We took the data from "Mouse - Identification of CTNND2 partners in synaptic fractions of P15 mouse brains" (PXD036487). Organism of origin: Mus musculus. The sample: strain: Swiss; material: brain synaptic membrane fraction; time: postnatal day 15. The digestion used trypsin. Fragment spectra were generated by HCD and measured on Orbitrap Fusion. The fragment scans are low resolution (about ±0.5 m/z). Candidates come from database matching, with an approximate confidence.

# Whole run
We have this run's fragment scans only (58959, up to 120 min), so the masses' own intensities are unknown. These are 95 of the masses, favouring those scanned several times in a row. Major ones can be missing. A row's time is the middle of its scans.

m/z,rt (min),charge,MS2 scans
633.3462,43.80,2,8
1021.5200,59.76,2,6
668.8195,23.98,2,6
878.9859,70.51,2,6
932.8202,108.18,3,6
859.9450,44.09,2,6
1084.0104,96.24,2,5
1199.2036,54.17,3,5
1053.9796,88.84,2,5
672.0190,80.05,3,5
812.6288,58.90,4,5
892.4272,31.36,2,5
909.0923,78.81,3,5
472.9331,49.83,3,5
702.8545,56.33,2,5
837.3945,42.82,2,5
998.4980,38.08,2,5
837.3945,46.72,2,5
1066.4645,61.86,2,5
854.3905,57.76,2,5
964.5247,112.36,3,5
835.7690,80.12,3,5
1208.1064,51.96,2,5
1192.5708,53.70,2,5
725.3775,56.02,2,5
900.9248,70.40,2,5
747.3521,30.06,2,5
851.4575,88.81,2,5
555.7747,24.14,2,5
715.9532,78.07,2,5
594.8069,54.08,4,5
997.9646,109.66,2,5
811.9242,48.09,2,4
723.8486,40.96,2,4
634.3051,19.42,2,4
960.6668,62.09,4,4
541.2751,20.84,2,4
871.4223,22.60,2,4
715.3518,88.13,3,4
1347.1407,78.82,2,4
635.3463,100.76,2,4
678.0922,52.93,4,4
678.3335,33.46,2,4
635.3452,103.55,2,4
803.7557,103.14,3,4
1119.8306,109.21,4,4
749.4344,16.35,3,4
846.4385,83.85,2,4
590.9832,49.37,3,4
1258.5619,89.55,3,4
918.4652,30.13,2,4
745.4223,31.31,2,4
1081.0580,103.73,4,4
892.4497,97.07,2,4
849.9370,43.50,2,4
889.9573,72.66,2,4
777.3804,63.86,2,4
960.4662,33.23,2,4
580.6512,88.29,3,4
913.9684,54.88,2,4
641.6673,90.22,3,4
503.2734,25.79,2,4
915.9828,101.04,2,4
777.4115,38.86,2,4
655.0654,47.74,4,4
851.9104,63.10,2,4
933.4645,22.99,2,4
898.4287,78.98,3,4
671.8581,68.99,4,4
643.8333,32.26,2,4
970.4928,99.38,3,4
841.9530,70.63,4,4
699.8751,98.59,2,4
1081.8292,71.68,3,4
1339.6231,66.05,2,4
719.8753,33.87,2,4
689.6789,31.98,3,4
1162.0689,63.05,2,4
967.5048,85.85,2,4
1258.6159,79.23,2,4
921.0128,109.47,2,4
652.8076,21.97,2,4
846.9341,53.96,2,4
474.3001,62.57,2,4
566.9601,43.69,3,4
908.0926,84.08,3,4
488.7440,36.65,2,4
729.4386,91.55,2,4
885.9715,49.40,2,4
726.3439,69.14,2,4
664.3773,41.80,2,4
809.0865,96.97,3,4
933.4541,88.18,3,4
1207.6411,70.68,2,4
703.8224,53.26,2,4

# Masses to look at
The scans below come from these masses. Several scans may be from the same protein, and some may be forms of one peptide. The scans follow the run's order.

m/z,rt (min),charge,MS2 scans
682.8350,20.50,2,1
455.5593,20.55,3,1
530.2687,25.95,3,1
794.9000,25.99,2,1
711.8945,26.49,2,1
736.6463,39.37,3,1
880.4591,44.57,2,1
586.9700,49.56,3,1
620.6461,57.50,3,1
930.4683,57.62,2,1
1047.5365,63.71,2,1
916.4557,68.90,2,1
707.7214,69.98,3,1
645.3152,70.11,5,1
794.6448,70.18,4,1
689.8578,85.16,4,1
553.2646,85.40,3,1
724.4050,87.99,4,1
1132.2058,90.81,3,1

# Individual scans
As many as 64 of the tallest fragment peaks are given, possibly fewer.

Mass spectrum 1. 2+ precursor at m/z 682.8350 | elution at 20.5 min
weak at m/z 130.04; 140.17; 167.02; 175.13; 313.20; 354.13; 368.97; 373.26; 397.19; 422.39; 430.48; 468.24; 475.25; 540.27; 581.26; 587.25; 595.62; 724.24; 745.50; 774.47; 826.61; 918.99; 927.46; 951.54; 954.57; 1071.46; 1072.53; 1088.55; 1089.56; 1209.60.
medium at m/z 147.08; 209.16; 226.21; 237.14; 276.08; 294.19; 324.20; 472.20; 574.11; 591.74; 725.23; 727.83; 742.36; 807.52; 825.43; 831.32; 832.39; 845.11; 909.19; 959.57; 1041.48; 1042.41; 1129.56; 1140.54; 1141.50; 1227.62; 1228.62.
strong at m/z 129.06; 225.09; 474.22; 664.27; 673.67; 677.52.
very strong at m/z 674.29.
Best match: HSVSEMASNKFK
Estimated confidence: very high
Peak identities:
mz,ion
129.06,y1-H2O
147.08,y1
225.09,b2
276.08,y2-H2O
294.19,y2
324.20,b3
422.39,y3
472.20,b9 2+
540.27,b5
674.29,p-H2O 2+
724.24,b7-H2O
742.36,b7
825.43,y7
954.57,y8
1041.48,y9
1042.41,y9 13C
1071.46,b10
1140.54,y10
1209.60,y11-H2O
1227.62,y11

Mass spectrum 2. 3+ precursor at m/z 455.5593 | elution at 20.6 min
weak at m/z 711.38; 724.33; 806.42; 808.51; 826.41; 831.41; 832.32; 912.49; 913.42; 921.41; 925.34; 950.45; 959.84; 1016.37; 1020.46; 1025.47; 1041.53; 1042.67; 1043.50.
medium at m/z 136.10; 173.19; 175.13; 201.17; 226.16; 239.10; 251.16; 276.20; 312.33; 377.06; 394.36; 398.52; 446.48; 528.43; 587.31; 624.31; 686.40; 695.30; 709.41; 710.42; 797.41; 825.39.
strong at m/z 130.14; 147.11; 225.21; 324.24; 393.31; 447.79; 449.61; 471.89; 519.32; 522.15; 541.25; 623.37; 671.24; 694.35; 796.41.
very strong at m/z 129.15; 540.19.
Same neutral mass as scan 1, in a different charge state and at about the same time. Shared peaks include scan 1's b2, b3, b5, y1, y7 and y9.
Best match: HSVSEMASNKFK
Estimated confidence: very high
Peak identities:
mz,ion
129.15,y1-H2O
147.11,y1
225.21,b2
276.20,y2-H2O or y7 3+
312.33,y5 2+
324.24,b3
449.61,p-H2O 3+
519.32,y4-NH3
540.19,b5
541.25,b5 13C
623.37,y5
624.31,y5 13C
671.24,b6
694.35,y6
695.30,y6 13C
724.33,b7-H2O
825.39,y7
826.41,y7 13C
925.34,b9-H2O
1041.53,y9
1042.67,y9 13C
1043.50,a10

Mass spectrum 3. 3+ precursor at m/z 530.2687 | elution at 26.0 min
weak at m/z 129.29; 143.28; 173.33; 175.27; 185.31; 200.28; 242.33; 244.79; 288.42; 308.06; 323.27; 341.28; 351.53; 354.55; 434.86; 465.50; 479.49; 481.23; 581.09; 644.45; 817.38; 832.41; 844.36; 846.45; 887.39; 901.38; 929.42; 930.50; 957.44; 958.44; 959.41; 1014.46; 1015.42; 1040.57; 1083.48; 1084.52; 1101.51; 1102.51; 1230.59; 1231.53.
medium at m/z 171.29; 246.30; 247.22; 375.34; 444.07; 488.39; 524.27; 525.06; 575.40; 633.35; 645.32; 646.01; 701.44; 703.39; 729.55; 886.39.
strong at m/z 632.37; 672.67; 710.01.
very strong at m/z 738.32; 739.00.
Best match: LGEERATEAGSLEAR
Estimated confidence: very high
Peak identities:
mz,ion
143.28,a2
171.29,b2
175.27,y1
244.79,y4 2+
246.30,y2
288.42,y5 2+
375.34,y3
434.86,b8-H2O 2+
444.07,b8 2+
479.49,b9 2+
488.39,y4
575.40,y5
581.09,y11 2+
632.37,y6
633.35,y6 13C
645.32,y12 2+
672.67,b13 2+
703.39,y7
710.01,y13 2+
729.55,y14-H2O 2+ or a7
738.32,y14 2+
832.41,y8
886.39,b8
887.39,b8 13C
957.44,b9
958.44,b9 13C
1014.46,b10
1015.42,b10 13C
1101.51,b11
1102.51,b11 13C

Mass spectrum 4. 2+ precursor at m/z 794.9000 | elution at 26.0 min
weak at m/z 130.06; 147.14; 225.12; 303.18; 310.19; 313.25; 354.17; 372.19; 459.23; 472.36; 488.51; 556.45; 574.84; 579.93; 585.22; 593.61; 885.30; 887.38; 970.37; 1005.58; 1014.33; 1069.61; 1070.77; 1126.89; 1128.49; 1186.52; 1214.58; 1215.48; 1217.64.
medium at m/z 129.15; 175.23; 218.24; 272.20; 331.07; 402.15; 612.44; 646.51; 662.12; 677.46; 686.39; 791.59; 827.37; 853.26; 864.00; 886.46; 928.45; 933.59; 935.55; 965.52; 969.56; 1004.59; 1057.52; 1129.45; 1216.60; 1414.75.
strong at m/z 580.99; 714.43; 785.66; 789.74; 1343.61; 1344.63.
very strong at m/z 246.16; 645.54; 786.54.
Same neutral mass as scan 3, in a different charge state and at about the same time. Shared peaks include that scan's b8, b10, y1, y2, y4, y11 2+ and y12 2+.
Best match: LGEERATEAGSLEAR
Estimated confidence: very high
Peak identities:
mz,ion
175.23,y1
246.16,y2
272.20,a3
488.51,y4
580.99,y11 2+
585.22,b5
645.54,y12 2+
686.39,y7-NH3
785.66,p-H2O 2+
886.46,b8
887.38,b8 13C
933.59,y9
1004.59,y10
1014.33,b10
1186.52,a12
1214.58,b12
1343.61,b13
1344.63,b13 13C
1414.75,b14

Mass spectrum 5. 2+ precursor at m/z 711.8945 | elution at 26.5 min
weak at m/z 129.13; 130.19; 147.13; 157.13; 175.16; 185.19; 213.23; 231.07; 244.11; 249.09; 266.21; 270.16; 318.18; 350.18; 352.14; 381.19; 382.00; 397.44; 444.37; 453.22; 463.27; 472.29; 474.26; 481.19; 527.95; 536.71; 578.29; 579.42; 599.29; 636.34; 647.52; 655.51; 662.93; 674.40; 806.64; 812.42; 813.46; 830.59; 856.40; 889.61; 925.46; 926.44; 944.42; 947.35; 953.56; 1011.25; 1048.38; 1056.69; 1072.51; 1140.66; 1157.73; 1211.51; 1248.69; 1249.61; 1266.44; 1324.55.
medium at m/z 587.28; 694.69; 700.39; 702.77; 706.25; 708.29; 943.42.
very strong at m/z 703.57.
Best match: QHTLLQEELRR
Estimated confidence: very high
Peak identities:
mz,ion
175.16,y1
249.09,b2-NH3
444.37,y3
463.27,b4-NH3
472.29,y7 2+
702.77,p-H2O 2+
812.42,y6-H2O
813.46,y6-NH3
926.44,y7-NH3
943.42,y7
944.42,y7 13C
1140.66,y9-NH3
1248.69,b10

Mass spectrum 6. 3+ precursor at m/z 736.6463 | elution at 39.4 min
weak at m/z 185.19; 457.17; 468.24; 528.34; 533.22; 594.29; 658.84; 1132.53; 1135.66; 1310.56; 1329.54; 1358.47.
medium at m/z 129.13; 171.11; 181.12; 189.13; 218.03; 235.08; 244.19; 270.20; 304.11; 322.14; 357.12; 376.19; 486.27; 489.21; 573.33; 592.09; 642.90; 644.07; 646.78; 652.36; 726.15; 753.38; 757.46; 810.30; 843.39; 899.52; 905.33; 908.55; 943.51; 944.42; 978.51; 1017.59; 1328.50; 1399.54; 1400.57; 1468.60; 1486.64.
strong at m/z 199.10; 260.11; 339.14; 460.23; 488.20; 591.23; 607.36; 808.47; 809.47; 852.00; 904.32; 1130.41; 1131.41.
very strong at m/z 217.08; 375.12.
Best match: MQDIPEETESRDGEPTASES
Estimated confidence: very high
Peak identities:
mz,ion
217.08,y2-H2O
235.08,y2
260.11,b2
304.11,y3-H2O
322.14,y3
357.12,b3-H2O
375.12,b3
376.19,b3 13C
460.23,a4
488.20,b4
489.21,b4 13C
528.34,b9-H2O 2+
573.33,y6-H2O
591.23,y6
592.09,y6 13C
658.84,b11 2+
809.47,b14 2+
843.39,b7
852.00,y16-H2O 2+
899.52,b16-H2O 2+
908.55,b16 2+ or y17-H2O 2+
944.42,b8
978.51,b18-H2O 2+

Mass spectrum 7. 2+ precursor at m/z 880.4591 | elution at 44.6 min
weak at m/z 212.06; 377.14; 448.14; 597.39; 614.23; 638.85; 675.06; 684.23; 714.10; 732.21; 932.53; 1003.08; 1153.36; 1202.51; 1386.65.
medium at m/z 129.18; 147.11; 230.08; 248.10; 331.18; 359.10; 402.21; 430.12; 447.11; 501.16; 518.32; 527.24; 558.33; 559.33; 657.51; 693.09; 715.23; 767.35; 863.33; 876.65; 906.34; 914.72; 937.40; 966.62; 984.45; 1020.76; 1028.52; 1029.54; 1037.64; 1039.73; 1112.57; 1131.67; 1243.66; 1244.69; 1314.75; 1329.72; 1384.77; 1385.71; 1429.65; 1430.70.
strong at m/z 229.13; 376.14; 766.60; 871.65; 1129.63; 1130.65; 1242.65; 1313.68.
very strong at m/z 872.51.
Best match: NNFAALTNLQDRAPSK
Estimated confidence: very high
Peak identities:
mz,ion
129.18,y1-H2O
147.11,y1
212.06,b2-NH3
229.13,b2
331.18,y3
359.10,b3-NH3
376.14,b3
377.14,b3 13C
402.21,y4
430.12,b4-NH3
447.11,b4
448.14,b4 13C
501.16,b5-NH3
518.32,b5
558.33,y5
614.23,b6-NH3
657.51,y12 2+
693.09,y13 2+
715.23,b7-NH3
732.21,b7
766.60,y14 2+
871.65,p-H2O 2+
1028.52,y9
1112.57,y10-NH3
1129.63,y10
1130.65,y10 13C
1202.51,b11
1242.65,y11
1243.66,y11 13C
1313.68,y12
1314.75,y12 13C
1384.77,y13
1385.71,y13 13C
1429.65,b13
1430.70,b13 13C

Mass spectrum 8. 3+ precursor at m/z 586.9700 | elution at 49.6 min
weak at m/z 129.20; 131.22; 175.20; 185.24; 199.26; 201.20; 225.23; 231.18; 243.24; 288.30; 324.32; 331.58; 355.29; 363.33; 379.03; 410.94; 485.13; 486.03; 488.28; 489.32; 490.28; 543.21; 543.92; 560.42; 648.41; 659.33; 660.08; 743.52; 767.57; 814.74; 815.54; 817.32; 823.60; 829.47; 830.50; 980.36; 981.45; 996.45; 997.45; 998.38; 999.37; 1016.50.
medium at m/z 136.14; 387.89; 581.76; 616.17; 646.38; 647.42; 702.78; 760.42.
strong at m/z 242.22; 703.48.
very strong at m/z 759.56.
Best match: LQISSPPFDQPMSRR
Estimated confidence: very high
Peak identities:
mz,ion
175.20,y1
225.23,b2-NH3
242.22,b2
355.29,b3
387.89,y6 2+
616.17,y10 2+
646.38,y5
659.33,y11 2+
702.78,y12 2+
759.56,y13 2+
823.60,y14 2+

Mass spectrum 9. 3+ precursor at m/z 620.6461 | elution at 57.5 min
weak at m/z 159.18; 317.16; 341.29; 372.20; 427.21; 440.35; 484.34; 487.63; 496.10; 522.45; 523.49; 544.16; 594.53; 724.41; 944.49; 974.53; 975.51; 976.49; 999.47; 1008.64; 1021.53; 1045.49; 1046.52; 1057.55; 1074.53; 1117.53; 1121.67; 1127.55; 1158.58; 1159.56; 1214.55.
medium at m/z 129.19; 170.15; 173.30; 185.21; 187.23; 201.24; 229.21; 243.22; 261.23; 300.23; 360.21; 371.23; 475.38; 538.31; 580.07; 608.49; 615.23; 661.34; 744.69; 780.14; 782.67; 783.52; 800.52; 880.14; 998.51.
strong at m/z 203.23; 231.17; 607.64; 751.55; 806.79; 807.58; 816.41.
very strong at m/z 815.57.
Best match: TEQEDVLAKELEDVNK
Estimated confidence: very high
Peak identities:
mz,ion
129.19,y1-H2O
203.23,a2
231.17,b2
243.22,y2-H2O
261.23,y2
341.29,b3-H2O
360.21,y3
475.38,y4
523.49,y9 2+
544.16,y14 3+
580.07,y10 2+
751.55,y13 2+
800.52,b14 2+
815.57,y14 2+ or b7
880.14,y15 2+
974.53,y8
1045.49,y9
1046.52,y9 13C
1158.58,y10
1159.56,y10 13C

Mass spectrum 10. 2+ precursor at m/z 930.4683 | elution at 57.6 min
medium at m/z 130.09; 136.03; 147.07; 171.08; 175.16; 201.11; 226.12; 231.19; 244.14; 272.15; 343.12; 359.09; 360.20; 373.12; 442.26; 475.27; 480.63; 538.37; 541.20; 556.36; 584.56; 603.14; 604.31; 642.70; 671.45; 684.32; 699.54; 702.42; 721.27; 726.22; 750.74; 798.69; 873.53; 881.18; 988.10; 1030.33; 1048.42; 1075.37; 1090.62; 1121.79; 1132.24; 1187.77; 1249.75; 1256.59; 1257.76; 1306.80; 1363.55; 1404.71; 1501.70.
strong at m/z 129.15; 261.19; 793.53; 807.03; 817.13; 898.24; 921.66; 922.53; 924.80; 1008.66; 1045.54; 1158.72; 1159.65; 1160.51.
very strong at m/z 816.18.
The same neutral mass as scan 9, at another charge and at about the same time. The peaks in common include scan 9's b2, y2, y4, y9 and y10.
Best match: TEQEDVLAKELEDVNK
Estimated confidence: very high
Peak identities:
mz,ion
129.15,y1-H2O
147.07,y1
231.19,b2
244.14,y2-NH3
261.19,y2
359.09,b3
475.27,y4
603.14,b5
684.32,b6-H2O
702.42,b6
921.66,p-H2O 2+
1045.54,y9
1158.72,y10
1256.59,b11
1257.76,y11
1501.70,y13

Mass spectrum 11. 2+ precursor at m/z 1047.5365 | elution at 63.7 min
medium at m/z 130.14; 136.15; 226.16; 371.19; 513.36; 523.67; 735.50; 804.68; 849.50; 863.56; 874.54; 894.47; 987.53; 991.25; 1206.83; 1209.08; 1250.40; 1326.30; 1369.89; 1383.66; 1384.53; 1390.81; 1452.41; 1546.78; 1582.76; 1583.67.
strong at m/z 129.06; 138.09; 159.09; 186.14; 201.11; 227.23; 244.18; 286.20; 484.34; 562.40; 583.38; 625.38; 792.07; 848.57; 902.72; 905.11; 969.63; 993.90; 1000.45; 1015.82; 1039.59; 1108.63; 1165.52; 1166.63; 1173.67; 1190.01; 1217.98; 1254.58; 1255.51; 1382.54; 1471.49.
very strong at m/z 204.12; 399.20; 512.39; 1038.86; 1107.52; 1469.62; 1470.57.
Best match: LGDLLISQFSGSNAEQMRK
Estimated confidence: very high
Peak identities:
mz,ion
129.06,y1-H2O
286.20,b3
371.19,a4
399.20,b4
512.39,b5
513.36,b5 13C
562.40,y4
625.38,b6
735.50,y13 2+
792.07,y14 2+
848.57,y15 2+
905.11,y16 2+
987.53,b9
991.25,y18 2+
1038.86,p-H2O 2+
1107.52,y10
1108.63,y10 13C
1254.58,y11
1255.51,y11 13C
1382.54,y12
1383.66,y12 13C
1469.62,y13
1470.57,y13 13C
1582.76,y14
1583.67,y14 13C

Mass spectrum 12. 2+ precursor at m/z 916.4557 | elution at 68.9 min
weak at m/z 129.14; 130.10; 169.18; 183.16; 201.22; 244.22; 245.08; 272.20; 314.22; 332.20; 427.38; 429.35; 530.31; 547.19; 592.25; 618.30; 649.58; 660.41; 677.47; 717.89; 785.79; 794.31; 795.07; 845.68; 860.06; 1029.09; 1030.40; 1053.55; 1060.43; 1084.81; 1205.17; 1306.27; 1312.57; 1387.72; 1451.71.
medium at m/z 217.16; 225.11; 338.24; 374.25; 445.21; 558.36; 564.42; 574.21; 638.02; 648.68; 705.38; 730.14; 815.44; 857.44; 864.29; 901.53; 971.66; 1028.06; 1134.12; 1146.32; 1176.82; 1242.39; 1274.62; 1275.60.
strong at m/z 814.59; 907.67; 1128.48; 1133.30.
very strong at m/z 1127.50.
Best match: LMEALFPEGPERWEK
Estimated confidence: very high
Peak identities:
mz,ion
129.14,y1-H2O
217.16,a2
245.08,b2
374.25,b3
445.21,b4
530.31,a5
558.36,b5
564.42,y9 2+
618.30,y4
638.02,y10 2+
677.47,a6
705.38,b6
730.14,y12 2+
794.31,y13 2+
860.06,y14 2+
901.53,y7
907.67,p-H2O 2+
1030.40,y8
1127.50,y9
1128.48,y9 13C
1274.62,y10
1387.72,y11

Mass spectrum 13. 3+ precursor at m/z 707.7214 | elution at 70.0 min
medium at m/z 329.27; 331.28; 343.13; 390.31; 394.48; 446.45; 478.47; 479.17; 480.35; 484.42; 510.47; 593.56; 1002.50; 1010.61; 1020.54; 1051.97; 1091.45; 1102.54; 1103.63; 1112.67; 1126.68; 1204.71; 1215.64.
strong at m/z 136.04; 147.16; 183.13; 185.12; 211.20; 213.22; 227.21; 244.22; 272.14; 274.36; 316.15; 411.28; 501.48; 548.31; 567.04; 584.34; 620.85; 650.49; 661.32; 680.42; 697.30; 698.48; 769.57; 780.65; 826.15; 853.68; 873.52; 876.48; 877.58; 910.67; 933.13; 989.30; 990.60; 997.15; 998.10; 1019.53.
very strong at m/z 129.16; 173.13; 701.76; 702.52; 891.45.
Best match: KQDVIYELIQTELHHVR
Estimated confidence: very high
Peak identities:
mz,ion
129.16,b2 2+
136.04,Imm-Y
331.28,y5 2+
411.28,y3
446.45,y7 2+
510.47,y8 2+
548.31,y4
567.04,y9 2+
584.34,b5
661.32,y5
701.76,p-H2O 3+
769.57,y12 2+
826.15,y13 2+
876.48,b7
877.58,b7 13C
891.45,y7
933.13,y15 2+
997.15,y16 2+
1002.50,y8-NH3
1019.53,y8
1020.54,y8 13C
1102.54,b9

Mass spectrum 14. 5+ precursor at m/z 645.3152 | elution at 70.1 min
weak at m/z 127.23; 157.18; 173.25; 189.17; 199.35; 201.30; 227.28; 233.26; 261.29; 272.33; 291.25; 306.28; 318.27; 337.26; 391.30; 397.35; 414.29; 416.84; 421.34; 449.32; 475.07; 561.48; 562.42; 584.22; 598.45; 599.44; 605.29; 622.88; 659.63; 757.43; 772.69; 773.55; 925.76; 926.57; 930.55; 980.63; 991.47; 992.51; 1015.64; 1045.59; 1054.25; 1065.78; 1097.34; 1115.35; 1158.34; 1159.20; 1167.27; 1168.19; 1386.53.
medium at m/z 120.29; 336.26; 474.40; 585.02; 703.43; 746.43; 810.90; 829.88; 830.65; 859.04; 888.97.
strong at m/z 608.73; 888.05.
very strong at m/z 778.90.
Best match: GMFLISSGPPEMYEVHAASRDDRTTWIR
Estimated confidence: very high
Peak identities:
mz,ion
120.29,Imm-F
157.18,y1-H2O
189.17,b2
336.26,b3
416.84,y6 2+
421.34,a4
449.32,b4
474.40,y3
562.42,b5
605.29,y15 3+
659.63,y16 3+
703.43,y17 3+
746.43,y18 3+
810.90,y20 3+ or b15-H2O 2+
829.88,y21 3+
859.04,y22 3+
888.05,y23 3+
925.76,y24 3+
1167.27,y19 2+

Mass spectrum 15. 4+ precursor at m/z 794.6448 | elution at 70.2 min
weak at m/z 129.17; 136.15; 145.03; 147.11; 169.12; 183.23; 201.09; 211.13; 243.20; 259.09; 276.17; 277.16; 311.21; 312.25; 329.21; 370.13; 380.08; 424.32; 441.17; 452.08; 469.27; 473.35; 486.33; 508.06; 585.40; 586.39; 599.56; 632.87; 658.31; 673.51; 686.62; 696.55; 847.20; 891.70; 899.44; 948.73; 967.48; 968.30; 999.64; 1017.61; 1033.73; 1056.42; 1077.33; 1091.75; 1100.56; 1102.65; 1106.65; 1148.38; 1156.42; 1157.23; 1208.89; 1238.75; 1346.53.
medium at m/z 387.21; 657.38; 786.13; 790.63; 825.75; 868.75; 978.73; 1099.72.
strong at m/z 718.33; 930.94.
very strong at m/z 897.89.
Best match: SGNQVSEYISNTFLDKQHEVEIPSPTQK
Estimated confidence: very high
Peak identities:
mz,ion
136.15,Imm-Y
145.03,b2
147.11,y1
259.09,b3
329.21,y6 2+
370.13,b4-NH3
387.21,b4
469.27,b5-NH3
473.35,y4
486.33,b5
657.38,y6
658.31,y6 13C
790.63,p-H2O 4+
825.75,y21 3+
868.75,y22 3+
897.89,y23 3+
899.44,y8
930.94,y24 3+
948.73,y16 2+
978.73,b9
1099.72,y19 2+
1156.42,y20 2+

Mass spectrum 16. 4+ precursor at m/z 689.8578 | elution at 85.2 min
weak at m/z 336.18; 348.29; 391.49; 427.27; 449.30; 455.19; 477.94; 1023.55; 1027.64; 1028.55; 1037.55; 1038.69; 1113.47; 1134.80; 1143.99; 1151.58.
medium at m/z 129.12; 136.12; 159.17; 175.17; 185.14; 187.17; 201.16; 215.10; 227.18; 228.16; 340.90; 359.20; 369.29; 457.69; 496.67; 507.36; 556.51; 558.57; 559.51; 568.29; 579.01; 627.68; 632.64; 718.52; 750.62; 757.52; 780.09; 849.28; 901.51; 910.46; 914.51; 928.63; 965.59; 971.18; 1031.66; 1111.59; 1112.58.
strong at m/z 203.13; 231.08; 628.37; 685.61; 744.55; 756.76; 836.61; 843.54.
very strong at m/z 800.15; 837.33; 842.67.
Best match: TEQEDVLAKELEDVNKWGLHVFR selected as M+1
Estimated confidence: very high
Peak identities:
mz,ion
159.17,Imm-W
175.17,y1
203.13,a2
231.08,b2
336.18,y5 2+
359.20,b3
457.69,y11 3+ or y7 2+
579.01,y9 2+
628.37,y10 2+ or b11 2+
718.52,y18 3+
750.62,y12 2+
756.76,y19 3+
800.15,y20 3+ or b14 2+
842.67,y21 3+
914.51,y7
971.18,y16 2+
1027.64,y17 2+
1134.80,y19 2+

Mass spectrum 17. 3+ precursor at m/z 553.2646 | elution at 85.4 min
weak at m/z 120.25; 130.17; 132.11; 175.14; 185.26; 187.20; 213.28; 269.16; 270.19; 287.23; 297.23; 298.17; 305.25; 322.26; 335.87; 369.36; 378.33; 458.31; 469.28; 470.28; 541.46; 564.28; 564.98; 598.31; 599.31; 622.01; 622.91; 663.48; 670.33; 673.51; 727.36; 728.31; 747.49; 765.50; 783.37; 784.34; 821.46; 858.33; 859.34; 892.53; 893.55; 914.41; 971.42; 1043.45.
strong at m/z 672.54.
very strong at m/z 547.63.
Best match: QWTDRIMEEFFR
Estimated confidence: very high
Peak identities:
mz,ion
175.14,y1
287.23,a2
298.17,b2-NH3
322.26,y2
469.28,y3
470.28,y3 13C
547.63,p-H2O 3+
564.28,y8 2+
598.31,y4
599.31,y4 13C
622.01,y9 2+
663.48,y10-H2O 2+
670.33,b5-NH3
672.54,y10 2+
727.36,y5
728.31,y5 13C
765.50,y11 2+
783.37,b6-NH3
784.34,b6-NH3 13C
858.33,y6
859.34,y6 13C

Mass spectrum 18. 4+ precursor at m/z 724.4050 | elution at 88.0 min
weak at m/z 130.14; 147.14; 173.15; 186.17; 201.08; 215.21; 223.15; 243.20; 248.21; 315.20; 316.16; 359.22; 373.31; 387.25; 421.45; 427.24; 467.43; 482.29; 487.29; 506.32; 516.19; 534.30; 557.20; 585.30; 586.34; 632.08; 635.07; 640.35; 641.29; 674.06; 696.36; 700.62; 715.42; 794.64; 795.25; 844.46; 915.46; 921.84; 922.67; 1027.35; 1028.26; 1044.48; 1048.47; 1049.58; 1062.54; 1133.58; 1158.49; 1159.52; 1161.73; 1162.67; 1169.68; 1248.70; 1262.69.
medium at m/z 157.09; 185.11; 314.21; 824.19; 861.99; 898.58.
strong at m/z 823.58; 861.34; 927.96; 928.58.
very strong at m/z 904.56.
Best match: IAELSGNRPLTVIMHTIFQERDLLK
Estimated confidence: very high
Peak identities:
mz,ion
130.14,y1-NH3
147.14,y1
157.09,a2
185.11,b2
314.21,b3
373.31,y3
387.25,y6 2+
427.24,b4
632.08,y10 2+
674.06,b13-H2O 2+
700.62,y11 2+
794.64,y20 3+
823.58,y21 3+ or b8-H2O
861.34,y22 3+
898.58,y23-H2O 3+ or y23-NH3 3+
904.56,y23 3+
915.46,b17-NH3 2+ or b17-H2O 2+
922.67,y15 2+
927.96,y24 3+
1048.47,y8
1049.58,y8 13C
1161.73,y9
1162.67,y9 13C
1262.69,y10

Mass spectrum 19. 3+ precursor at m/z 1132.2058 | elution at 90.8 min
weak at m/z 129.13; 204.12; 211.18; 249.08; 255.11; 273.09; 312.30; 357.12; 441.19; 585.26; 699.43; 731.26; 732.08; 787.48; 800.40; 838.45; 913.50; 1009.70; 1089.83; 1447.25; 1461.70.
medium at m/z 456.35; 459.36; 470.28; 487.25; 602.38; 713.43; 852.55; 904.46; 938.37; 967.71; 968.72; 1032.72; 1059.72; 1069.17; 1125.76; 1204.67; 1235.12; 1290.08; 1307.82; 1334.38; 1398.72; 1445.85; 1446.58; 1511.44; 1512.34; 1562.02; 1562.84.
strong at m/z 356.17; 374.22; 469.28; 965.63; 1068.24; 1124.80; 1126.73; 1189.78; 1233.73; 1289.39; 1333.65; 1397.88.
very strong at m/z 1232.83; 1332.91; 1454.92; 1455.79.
Best match: GSQTIDESLSELAEQMTIEESSSKDNEPIVK
Estimated confidence: very high
Peak identities:
mz,ion
129.13,y1-H2O
255.11,b3-H2O
273.09,b3
356.17,b4-H2O
374.22,b4
456.35,y4
459.36,a5
469.28,b5-H2O
487.25,b5
585.26,y5 or b6-NH3
602.38,b6
699.43,y6
713.43,b7-H2O
731.26,b7
800.40,b8-H2O
838.45,y15 2+
913.50,b9-H2O
967.71,b18 2+
1032.72,y18 2+
1068.24,y19 2+
1124.80,y20 2+
1232.83,y22 2+
1289.39,y23 2+
1332.91,y24 2+ or y12
1445.85,y26-H2O 2+
1454.92,y26 2+
1461.70,y13
1511.44,y27 2+
1562.02,y28 2+

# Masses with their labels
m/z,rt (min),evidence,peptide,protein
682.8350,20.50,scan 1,HSVSEMASNKFK,Pde4d
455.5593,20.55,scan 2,HSVSEMASNKFK,Pde4d
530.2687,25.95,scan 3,LGEERATEAGSLEAR,Arhgef2
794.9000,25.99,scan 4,LGEERATEAGSLEAR,Arhgef2
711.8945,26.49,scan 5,QHTLLQEELRR,Arhgef2
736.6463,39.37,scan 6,MQDIPEETESRDGEPTASES,Arhgef2
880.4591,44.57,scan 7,NNFAALTNLQDRAPSK,Pde4d
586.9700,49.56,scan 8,LQISSPPFDQPMSRR,Cdk17
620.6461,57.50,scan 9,TEQEDVLAKELEDVNK,Pde4d
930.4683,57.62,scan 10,TEQEDVLAKELEDVNK,Pde4d
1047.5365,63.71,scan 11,LGDLLISQFSGSNAEQMRK,Arhgef2
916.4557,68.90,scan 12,LMEALFPEGPERWEK,Arhgef2
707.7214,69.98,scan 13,KQDVIYELIQTELHHVR,Arhgef2
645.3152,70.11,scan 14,GMFLISSGPPEMYEVHAASRDDRTTWIR,Arhgef2
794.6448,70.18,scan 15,SGNQVSEYISNTFLDKQHEVEIPSPTQK,Pde4d
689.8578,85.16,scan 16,TEQEDVLAKELEDVNKWGLHVFR selected as M+1,Pde4d
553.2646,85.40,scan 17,QWTDRIMEEFFR,Pde4d
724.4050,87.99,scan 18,IAELSGNRPLTVIMHTIFQERDLLK,Pde4d
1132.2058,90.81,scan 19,GSQTIDESLSELAEQMTIEESSSKDNEPIVK,Cdk17

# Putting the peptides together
- Scans 1, 2, 7, 9, 10, 15, 16, 17 and 18: 7 peptides of 3',5'-cyclic-AMP phosphodiesterase 4D (Pde4d, Q01063). These scans cover residues 177-192, 237-248, 264-291, 327-374 and 572-583 of its 747 residues.
- Scans 3, 4, 5, 6, 11, 12, 13 and 14: 7 peptides of Rho guanine nucleotide exchange factor 2 (Arhgef2, Q60875). These scans cover residues 237-253, 319-337, 538-565, 761-775, 809-819, 823-837 and 966-985 of its 985 residues.
- Scans 8 and 19: 2 peptides of Cyclin-dependent kinase 17 (Cdk17, Q8K0D0). These scans cover residues 14-44 and 161-175 of its 523 residues.